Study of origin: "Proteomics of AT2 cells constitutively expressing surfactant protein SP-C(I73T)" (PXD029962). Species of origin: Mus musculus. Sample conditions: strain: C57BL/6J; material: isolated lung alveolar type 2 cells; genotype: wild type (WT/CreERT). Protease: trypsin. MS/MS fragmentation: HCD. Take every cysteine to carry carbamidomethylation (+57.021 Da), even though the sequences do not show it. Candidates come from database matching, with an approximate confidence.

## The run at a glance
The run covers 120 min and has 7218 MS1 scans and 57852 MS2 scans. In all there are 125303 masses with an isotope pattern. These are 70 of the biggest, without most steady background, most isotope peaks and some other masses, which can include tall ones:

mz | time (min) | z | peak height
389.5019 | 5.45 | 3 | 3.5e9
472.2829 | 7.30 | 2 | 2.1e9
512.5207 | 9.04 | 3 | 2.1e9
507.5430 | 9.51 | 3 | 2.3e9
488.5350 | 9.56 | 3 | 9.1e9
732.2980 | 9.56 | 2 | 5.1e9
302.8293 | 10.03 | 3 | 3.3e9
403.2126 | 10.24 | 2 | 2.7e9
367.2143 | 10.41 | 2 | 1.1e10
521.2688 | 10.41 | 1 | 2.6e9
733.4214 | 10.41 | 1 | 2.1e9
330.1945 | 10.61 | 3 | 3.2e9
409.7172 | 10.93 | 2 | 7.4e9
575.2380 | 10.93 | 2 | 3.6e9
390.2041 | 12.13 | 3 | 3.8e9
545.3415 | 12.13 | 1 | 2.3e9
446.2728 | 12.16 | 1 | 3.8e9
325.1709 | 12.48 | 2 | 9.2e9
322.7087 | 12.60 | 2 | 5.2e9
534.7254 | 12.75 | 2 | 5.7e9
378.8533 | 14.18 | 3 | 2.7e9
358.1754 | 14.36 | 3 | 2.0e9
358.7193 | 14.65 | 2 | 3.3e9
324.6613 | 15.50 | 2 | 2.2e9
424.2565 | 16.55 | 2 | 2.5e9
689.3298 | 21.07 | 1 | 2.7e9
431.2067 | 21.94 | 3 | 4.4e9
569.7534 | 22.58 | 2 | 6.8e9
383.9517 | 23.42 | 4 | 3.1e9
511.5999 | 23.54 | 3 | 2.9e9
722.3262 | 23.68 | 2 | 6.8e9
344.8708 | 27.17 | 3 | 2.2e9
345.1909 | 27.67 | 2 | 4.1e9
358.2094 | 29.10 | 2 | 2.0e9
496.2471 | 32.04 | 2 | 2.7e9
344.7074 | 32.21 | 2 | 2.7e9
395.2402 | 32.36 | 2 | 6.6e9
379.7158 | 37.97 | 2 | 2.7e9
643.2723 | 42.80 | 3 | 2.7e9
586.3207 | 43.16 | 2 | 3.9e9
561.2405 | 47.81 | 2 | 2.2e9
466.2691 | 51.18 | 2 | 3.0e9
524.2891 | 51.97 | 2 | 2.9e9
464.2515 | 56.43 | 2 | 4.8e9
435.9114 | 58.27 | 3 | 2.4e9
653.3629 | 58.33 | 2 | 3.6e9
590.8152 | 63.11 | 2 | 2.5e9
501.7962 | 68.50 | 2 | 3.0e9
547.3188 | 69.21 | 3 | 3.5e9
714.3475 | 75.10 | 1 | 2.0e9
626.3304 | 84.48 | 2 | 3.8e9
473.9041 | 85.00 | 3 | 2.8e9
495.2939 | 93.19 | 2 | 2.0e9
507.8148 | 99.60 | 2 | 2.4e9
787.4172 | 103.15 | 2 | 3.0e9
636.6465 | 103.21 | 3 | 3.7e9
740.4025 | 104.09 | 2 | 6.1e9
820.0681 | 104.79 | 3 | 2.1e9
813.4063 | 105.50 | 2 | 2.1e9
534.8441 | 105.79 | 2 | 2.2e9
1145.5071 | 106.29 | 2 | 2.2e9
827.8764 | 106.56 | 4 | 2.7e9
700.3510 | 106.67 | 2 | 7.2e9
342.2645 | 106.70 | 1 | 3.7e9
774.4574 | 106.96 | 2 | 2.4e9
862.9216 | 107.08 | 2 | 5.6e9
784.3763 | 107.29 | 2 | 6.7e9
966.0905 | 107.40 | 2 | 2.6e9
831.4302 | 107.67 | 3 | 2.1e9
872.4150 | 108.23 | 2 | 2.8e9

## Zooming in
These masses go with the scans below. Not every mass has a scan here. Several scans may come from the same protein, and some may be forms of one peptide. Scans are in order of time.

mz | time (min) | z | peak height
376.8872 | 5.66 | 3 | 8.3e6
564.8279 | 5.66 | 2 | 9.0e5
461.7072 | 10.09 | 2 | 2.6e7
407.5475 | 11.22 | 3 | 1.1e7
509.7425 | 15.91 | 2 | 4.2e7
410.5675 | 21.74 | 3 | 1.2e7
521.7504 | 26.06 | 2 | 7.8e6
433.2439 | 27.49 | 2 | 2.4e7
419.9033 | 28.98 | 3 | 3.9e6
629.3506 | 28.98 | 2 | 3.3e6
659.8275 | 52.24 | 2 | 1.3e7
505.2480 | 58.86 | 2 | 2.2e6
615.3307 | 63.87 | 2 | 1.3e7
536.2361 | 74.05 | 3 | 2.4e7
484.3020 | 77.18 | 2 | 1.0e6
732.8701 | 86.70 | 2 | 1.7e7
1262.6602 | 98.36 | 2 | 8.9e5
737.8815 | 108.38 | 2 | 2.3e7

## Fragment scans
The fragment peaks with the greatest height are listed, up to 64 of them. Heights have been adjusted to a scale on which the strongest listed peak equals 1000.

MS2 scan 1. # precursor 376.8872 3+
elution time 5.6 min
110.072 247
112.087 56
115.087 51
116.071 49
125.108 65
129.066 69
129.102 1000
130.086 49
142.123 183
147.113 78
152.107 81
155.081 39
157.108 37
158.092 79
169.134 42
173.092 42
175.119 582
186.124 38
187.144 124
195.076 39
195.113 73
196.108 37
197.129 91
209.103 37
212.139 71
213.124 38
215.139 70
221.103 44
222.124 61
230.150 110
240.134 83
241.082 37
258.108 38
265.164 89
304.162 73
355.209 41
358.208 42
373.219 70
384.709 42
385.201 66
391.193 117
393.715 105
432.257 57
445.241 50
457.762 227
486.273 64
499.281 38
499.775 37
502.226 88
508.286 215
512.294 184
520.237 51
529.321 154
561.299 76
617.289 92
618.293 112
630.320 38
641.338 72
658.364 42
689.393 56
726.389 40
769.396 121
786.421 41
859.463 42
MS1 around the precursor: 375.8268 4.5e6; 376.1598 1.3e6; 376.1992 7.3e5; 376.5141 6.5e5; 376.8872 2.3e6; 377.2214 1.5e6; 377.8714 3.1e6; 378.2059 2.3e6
Best match: LTKQEPTRR (99%)
Protein: High mobility group nucleosome-binding domain-containing protein 3 (Hmgn3, Q9DCB1)
Assigned peaks:
112.09: immonium R-NH3
157.11: y1-H2O+
158.09: y1-NH3+
175.12: y1+
187.14: a2+
197.13: b2-H2O+
215.14: b2+
265.16: y4++
355.21: PTR internal
358.21: TKQ internal
384.71: y6-H2O++
385.20: y6-NH3++
393.72: y6++
457.76: y7++
499.28: y8-H2O++
499.78: y8-NH3++
508.29: y8++
512.29: y4-NH3+
529.32: y4+
641.34: y5-NH3+
658.36: y5+
769.40: y6-NH3+
786.42: y6+

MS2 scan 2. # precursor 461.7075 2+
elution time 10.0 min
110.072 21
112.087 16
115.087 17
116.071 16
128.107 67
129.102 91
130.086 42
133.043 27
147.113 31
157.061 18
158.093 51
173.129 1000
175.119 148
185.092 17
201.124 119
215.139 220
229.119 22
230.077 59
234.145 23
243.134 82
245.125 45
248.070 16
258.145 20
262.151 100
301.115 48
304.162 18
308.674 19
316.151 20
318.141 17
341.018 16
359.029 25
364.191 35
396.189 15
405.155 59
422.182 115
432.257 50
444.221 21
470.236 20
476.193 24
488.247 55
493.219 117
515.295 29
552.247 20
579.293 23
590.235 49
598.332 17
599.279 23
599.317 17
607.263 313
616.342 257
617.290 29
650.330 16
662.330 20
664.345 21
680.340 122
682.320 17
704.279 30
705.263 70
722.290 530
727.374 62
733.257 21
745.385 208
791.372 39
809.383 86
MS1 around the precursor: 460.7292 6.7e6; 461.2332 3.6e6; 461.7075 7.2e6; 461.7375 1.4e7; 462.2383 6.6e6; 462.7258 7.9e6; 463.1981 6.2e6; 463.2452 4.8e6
Best match: SLDNACSR (99%)
Protein: Ciliary rootlet coiled-coil protein 2 (Crocc2, F6XLV1)
Assigned peaks:
112.09: immonium R-NH3
133.04: immonium C(cam)
158.09: y1-NH3+
173.13: a2+
175.12: y1+
201.12: b2+
229.12: LD internal
230.08: DN internal
245.13: y2-NH3+
248.07: CS internal
262.15: y2+
301.12: DNA internal
316.15: b3+
405.16: y3-NH3+
422.18: y3+
476.19: y4-NH3+
493.22: y4+
590.24: y5-NH3+
607.26: y5+
704.28: y6-H2O+
705.26: y6-NH3+
722.29: y6+

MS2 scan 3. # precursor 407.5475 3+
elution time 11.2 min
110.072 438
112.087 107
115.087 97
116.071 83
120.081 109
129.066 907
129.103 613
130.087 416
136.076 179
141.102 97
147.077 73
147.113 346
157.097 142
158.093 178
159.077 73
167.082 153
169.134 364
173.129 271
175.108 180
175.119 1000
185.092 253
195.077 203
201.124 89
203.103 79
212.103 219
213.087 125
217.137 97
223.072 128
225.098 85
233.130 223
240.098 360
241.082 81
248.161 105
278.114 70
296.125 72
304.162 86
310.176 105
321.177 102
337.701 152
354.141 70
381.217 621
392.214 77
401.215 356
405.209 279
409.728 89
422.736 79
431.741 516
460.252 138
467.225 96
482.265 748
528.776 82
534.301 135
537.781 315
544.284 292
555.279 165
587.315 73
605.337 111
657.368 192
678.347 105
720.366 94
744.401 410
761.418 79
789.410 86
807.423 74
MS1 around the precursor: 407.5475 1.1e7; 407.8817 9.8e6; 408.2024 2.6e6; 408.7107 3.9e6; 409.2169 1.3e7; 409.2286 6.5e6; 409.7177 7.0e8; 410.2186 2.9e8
Best match: EQTTSLRTER (99%)
Protein: Ciliary rootlet coiled-coil protein 2 (Crocc2, F6XLV1)
Assigned peaks:
112.09: immonium R-NH3
158.09: y1-NH3+
175.12: y1+
240.10: b2-H2O+
241.08: b2-NH3+
304.16: y2+
337.70: y5++
381.22: y6++
405.21: y3+
422.74: y7-H2O++
431.74: y7++
482.27: y8++
537.78: y9-NH3++
544.28: y4-NH3+
657.37: y5-NH3+
744.40: y6-NH3+

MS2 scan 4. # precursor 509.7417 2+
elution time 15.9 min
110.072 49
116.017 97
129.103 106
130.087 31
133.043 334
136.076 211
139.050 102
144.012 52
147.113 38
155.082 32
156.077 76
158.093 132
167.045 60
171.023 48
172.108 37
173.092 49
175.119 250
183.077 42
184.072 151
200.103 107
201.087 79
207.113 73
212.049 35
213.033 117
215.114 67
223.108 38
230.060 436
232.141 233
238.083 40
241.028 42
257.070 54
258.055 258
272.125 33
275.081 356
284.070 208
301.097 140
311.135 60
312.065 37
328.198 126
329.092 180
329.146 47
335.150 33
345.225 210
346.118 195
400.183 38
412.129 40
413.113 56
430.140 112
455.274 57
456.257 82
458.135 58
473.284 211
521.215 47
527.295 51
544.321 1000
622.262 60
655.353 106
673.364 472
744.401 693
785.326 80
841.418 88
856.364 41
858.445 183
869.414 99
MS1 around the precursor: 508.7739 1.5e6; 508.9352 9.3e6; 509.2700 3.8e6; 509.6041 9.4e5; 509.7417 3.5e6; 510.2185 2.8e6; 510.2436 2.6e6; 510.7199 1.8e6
Best match: CNAEAQLGR (99%)
Protein: Ciliary rootlet coiled-coil protein 2 (Crocc2, F6XLV1)
Assigned peaks:
133.04: a1+
158.09: y1-NH3+
172.11: AQ-CO internal
173.09: AE-CO internal
175.12: y1+
183.08: AE-H2O internal
200.10: AQ internal
201.09: AE internal
215.11: y2-NH3+
232.14: y2+
257.07: b2-H2O+
258.06: b2-NH3+
272.13: AEA internal
275.08: b2+
311.14: EAQ-H2O internal
328.20: y3-NH3+
329.09: b3-NH3+
329.15: EAQ internal
345.23: y3+
346.12: b3+
400.18: AEAQ internal
455.27: y4-H2O+
456.26: y4-NH3+
458.14: b4-NH3+
473.28: y4+
527.30: y5-NH3+
544.32: y5+
655.35: y6-H2O+
673.36: y6+
744.40: y7+
841.42: y8-NH3+
858.45: y8+

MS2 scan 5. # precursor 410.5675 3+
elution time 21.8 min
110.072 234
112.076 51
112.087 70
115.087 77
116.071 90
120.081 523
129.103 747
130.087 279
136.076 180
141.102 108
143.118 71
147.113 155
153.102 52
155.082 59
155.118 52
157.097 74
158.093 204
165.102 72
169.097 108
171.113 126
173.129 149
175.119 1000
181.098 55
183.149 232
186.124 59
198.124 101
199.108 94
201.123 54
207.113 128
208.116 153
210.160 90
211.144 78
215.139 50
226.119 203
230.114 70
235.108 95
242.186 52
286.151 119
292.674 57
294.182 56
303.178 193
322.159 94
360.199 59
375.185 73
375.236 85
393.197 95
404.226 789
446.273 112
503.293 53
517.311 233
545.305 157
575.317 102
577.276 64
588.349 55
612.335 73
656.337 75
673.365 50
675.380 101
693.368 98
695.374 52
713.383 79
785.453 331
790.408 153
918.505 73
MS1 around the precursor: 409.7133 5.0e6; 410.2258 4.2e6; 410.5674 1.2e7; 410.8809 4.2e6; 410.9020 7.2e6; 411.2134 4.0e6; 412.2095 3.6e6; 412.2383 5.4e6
Best match: TPLKDSAITQR (99%)
Protein: tRNA N6-adenosine threonylcarbamoyltransferase (Osgep, Q8BWU5)
Assigned peaks:
112.09: immonium R-NH3
158.09: y1-NH3+
171.11: a2+
175.12: y1+
181.10: b2-H2O+
199.11: b2+
286.15: y2-NH3+
294.18: b3-H2O+
303.18: y2+
404.23: y3+
517.31: y4+
588.35: y5+
612.34: PLKDSA internal
675.38: y6+
695.37: b7-H2O+
713.38: b7+
790.41: y7+
918.51: y8+

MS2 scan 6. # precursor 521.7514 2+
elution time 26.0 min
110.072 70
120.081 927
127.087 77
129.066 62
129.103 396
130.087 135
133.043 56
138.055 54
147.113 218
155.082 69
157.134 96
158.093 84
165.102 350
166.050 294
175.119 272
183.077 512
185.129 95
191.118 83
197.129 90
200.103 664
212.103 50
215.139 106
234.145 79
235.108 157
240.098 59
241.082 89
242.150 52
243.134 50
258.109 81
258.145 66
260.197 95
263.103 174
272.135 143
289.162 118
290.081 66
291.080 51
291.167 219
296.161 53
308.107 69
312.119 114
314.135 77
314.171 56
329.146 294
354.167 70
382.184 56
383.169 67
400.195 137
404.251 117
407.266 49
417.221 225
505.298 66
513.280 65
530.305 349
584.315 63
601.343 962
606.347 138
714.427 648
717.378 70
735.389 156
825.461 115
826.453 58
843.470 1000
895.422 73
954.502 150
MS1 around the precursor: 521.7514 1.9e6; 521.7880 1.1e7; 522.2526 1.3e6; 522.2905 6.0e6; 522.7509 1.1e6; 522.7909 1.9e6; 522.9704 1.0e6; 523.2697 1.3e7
Best match: FCETTIGSK (99%)
Protein: Glycerol-3-phosphate dehydrogenase 1-like protein (Gpd1l, Q3ULJ0)
Assigned peaks:
120.08: immonium F
129.10: y1-H2O+
130.09: y1-NH3+
133.04: immonium C(cam)
147.11: y1+
234.15: y2+
291.17: y3+
308.11: b2+
404.25: y4+
505.30: y5+
606.35: y6+
717.38: y7-H2O+
735.39: y7+
895.42: y8+
Probably co-isolated: AQEIALQNR/2 at m/z 521.79, with y1+ 175.12, b2+ 200.10, y2+ 289.16, b3+ 329.15, y3+ 417.22, y4+ 530.31, y5+ 601.34, y6+ 714.43, y7+ 843.47

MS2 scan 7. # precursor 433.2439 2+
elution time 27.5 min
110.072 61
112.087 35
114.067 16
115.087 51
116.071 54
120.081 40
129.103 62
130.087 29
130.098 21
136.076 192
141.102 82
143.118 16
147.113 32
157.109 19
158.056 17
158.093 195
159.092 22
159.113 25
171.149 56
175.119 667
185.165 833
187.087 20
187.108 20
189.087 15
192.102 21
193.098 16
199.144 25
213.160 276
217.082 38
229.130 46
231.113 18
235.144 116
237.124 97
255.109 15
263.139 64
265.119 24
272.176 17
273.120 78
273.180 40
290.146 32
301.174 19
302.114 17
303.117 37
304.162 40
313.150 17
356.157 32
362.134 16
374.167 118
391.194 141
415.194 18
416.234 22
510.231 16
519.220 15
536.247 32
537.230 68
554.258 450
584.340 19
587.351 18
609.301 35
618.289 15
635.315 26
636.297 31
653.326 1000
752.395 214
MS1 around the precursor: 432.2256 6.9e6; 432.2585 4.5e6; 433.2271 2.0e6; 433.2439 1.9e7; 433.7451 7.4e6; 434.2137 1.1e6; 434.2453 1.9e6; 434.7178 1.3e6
Best match: no confident match

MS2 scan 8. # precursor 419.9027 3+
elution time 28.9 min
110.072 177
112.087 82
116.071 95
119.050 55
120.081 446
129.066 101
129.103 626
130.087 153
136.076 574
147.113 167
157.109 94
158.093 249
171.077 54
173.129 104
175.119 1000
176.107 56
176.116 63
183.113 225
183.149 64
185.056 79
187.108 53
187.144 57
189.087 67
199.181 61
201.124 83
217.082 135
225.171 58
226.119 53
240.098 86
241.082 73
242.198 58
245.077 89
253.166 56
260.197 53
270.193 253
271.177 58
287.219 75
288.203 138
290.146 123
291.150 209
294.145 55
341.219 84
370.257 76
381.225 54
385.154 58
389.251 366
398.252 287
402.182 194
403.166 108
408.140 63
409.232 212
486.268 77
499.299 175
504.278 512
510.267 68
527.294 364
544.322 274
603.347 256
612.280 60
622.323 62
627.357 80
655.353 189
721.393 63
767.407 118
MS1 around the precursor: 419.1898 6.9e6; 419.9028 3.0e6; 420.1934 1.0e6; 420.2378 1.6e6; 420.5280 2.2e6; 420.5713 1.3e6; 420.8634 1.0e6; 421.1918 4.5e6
Best match: RLQEQVDTLR (99%)
Protein: Ciliary rootlet coiled-coil protein 2 (Crocc2, F6XLV1)
Assigned peaks:
112.09: immonium R-NH3
157.11: y1-H2O+
158.09: y1-NH3+
175.12: y1+
242.20: a2+
253.17: b2-NH3+
270.19: b2+
271.18: y2-NH3+
288.20: y2+
370.26: a3+
381.23: b3-NH3+
389.25: y3+
398.25: b3+
486.27: y4-H2O+
499.30: a4+
504.28: y4+
510.27: b4-NH3+
527.29: b4+
603.35: y5+
627.36: a5+
655.35: b5+

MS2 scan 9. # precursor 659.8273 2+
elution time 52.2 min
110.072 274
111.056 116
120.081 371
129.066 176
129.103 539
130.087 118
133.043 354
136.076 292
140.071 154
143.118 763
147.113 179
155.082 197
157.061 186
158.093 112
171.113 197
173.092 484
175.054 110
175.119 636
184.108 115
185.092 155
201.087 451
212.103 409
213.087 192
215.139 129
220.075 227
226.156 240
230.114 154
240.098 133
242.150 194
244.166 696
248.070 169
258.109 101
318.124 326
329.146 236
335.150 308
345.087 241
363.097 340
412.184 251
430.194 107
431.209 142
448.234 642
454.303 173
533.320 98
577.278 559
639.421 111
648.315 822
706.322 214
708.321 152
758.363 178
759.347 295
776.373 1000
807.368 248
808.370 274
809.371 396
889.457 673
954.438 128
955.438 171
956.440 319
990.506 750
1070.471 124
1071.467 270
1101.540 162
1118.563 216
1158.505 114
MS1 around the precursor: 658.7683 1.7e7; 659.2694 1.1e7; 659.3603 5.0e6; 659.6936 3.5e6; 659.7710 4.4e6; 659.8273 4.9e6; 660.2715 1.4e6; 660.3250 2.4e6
Best match: AEQTLQAELCR (99%)
Protein: Ciliary rootlet coiled-coil protein 2 (Crocc2, F6XLV1)
Assigned peaks:
133.04: immonium C(cam)
158.09: y1-NH3+
173.09: a2+
175.12: y1+
201.09: b2+
212.10: QT-H2O internal
215.14: TL internal
230.11: QT internal
240.10: EQ-H2O internal
242.15: LQ internal
258.11: EQ internal
318.12: y2-NH3+
329.15: b3+
335.15: y2+
412.18: b4-H2O+
430.19: b4+
431.21: y3-NH3+
448.23: y3+
577.28: y4+
648.32: y5+
758.36: y6-H2O+
759.35: y6-NH3+
776.37: y6+
889.46: y7+
990.51: y8+
1101.54: y9-NH3+
1118.56: y9+

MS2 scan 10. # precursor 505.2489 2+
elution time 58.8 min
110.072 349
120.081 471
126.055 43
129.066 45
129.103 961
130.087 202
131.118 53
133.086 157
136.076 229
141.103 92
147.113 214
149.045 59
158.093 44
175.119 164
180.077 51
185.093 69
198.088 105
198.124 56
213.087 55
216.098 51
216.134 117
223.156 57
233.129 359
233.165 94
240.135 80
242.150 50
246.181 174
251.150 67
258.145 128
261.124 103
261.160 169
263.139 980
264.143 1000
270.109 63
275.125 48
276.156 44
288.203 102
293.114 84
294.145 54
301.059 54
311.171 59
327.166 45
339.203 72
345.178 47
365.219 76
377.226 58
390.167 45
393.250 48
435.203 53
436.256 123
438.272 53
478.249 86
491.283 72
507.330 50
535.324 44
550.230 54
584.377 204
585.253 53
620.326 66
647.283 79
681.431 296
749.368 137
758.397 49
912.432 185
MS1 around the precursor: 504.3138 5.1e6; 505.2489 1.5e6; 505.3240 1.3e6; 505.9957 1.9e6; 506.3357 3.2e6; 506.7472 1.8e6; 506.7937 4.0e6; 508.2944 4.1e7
Best match: PYEESKEK (99%)
Protein: Hepatoma-derived growth factor (Hdgf, P51859)
Assigned peaks:
129.10: y1-H2O+
130.09: y1-NH3+
136.08: immonium Y
147.11: y1+
233.13: a2+
258.15: y2-H2O+
261.12: b2+
276.16: y2+
390.17: b3+
491.28: y4+
620.33: y5+
749.37: y6+
912.43: y7+

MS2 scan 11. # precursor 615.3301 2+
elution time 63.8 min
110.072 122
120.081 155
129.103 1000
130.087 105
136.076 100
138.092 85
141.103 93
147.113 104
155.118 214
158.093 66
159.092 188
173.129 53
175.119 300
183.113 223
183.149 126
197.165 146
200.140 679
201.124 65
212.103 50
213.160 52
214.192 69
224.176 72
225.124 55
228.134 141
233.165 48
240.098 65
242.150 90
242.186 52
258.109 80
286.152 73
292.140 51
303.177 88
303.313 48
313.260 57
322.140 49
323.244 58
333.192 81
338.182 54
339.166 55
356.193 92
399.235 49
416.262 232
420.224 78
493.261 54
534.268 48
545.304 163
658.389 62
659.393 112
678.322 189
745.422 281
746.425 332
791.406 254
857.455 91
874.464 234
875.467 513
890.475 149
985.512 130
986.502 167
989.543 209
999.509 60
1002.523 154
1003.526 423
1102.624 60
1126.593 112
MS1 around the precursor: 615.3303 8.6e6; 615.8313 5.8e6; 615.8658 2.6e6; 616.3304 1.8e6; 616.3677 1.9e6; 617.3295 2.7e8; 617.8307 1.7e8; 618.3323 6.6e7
Best match: NLQESLELQR (99%)
Protein: Ciliary rootlet coiled-coil protein 2 (Crocc2, F6XLV1)
Assigned peaks:
158.09: y1-NH3+
175.12: y1+
200.14: a2+
228.13: b2+
286.15: y2-NH3+
303.18: y2+
338.18: b3-H2O+
339.17: b3-NH3+
356.19: b3+
399.24: y3-NH3+
416.26: y3+
545.30: y4+
658.39: y5+
745.42: y6+
874.46: y7+
1002.52: y8+

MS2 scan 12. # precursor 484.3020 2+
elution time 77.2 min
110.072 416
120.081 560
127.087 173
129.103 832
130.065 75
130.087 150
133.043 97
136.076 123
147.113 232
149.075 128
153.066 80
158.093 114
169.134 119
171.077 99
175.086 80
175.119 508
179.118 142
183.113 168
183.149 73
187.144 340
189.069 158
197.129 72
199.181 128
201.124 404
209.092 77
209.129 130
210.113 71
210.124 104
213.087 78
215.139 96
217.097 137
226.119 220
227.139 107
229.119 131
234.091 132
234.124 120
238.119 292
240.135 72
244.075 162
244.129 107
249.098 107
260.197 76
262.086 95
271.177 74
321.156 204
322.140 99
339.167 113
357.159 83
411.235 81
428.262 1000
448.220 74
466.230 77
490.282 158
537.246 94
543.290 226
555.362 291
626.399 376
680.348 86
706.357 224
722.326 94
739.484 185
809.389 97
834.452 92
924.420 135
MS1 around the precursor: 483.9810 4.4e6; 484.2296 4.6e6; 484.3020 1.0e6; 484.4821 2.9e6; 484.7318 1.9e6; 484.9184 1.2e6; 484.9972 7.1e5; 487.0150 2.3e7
Best match: EVIAGPLLR (98%)
Protein: Nucleoredoxin (Nxn, P97346)
Assigned peaks:
158.09: y1-NH3+
175.12: y1+
201.12: a2+
229.12: b2+
271.18: y2-NH3+
555.36: y5+
626.40: y6+
739.48: y7+

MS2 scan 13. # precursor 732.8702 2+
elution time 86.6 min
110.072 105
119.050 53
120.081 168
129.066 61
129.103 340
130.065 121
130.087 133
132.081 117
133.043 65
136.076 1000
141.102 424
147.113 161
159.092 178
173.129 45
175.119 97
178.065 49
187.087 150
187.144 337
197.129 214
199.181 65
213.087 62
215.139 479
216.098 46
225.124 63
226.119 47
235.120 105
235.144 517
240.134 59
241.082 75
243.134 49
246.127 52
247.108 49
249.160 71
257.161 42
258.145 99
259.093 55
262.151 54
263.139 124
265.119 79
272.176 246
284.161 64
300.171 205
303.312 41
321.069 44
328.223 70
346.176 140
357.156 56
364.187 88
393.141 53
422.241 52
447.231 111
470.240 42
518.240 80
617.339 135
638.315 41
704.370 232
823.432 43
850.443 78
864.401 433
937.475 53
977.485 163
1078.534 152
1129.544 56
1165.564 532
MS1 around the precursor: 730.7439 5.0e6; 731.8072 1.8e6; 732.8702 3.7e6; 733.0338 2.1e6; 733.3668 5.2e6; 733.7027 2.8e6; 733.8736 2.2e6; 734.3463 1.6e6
Best match: LWSTLCSGLGQSR (99%)
Protein: Ciliary rootlet coiled-coil protein 2 (Crocc2, F6XLV1)
Assigned peaks:
133.04: immonium C(cam)
159.09: immonium W
175.12: y1+
240.13: SGL-H2O internal
258.15: SGL internal
262.15: y2+
272.18: a2+
300.17: b2+
447.23: y4+
470.24: b4-H2O+
617.34: y6+
704.37: y7+
864.40: y8+
977.49: y9+
1078.53: y10+
1165.56: y11+
Probably co-isolated: YVTLIYTNYENGKNDYVK/3 at m/z 733.04, with y1+ 147.11, b2+ 263.14, b3+ 364.19, y5+ 638.32, y7+ 823.43, y8+ 937.48

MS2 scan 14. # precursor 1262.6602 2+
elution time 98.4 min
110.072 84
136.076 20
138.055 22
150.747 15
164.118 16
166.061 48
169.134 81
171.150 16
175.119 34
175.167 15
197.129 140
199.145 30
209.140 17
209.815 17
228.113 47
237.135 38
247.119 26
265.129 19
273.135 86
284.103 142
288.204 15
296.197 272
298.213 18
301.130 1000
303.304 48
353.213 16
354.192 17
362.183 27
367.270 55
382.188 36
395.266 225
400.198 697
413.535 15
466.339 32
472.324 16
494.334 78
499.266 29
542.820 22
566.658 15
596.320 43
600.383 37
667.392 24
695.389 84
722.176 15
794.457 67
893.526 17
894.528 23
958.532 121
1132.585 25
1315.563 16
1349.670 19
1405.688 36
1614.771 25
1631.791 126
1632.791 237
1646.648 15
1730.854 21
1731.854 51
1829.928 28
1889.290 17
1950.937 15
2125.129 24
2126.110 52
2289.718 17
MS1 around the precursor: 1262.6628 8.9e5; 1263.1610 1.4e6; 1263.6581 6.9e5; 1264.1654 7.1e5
Best match: YHVPVVVVPEGSTSDTQEQAILR (99%)
Protein: Dolichyl-diphosphooligosaccharide--protein glycosyltransferase subunit 2 (Rpn2, Q9DBG6)
Assigned peaks:
110.07: immonium H
136.08: immonium Y
169.13: VP-CO internal
171.15: VV-CO internal
175.12: y1+
197.13: VP internal
199.15: VV internal
209.14: HV-CO internal
237.14: HV internal
273.14: a2+
288.20: y2+
296.20: VPV internal
298.21: VVV internal
301.13: b2+
382.19: b3-H2O+
395.27: VPVV internal
400.20: b3+
472.32: y4+
494.33: PVVVV internal
596.32: b5+
600.38: y5+
667.39: a6+
695.39: b6+
794.46: b7+
893.53: b8+
958.53: y8+
1405.69: y13+
1614.77: y15-NH3+
1631.79: y15+
1632.79: y15+ isotope
1730.85: y16+
1829.93: y17+
2125.13: y20+

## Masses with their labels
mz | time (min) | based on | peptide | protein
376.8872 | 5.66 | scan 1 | LTKQEPTRR | Hmgn3
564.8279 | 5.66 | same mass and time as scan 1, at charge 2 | LTKQEPTRR | Hmgn3
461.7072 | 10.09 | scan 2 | SLDNACSR | Crocc2
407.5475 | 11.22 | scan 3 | EQTTSLRTER | Crocc2
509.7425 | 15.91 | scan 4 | CNAEAQLGR | Crocc2
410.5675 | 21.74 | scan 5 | TPLKDSAITQR | Osgep
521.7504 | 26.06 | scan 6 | FCETTIGSK | Gpd1l
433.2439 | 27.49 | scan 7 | unknown | -
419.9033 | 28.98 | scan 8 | RLQEQVDTLR | Crocc2
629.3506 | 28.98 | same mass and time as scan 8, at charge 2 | RLQEQVDTLR | Crocc2
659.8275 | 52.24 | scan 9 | AEQTLQAELCR | Crocc2
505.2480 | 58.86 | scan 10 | PYEESKEK | Hdgf
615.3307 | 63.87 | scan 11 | NLQESLELQR | Crocc2
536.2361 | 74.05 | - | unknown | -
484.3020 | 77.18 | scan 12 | EVIAGPLLR | Nxn
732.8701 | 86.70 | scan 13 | LWSTLCSGLGQSR | Crocc2
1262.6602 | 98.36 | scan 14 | YHVPVVVVPEGSTSDTQEQAILR | Rpn2
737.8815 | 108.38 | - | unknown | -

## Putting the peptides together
- Scans 2, 3, 4, 8, 9, 11 and 13: 7 peptides of Ciliary rootlet coiled-coil protein 2 (Crocc2, F6XLV1). These scans cover residues 1210-1219, 1266-1276, 1294-1301, 1317-1338, 1495-1504 and 1547-1556 of its 1638 residues.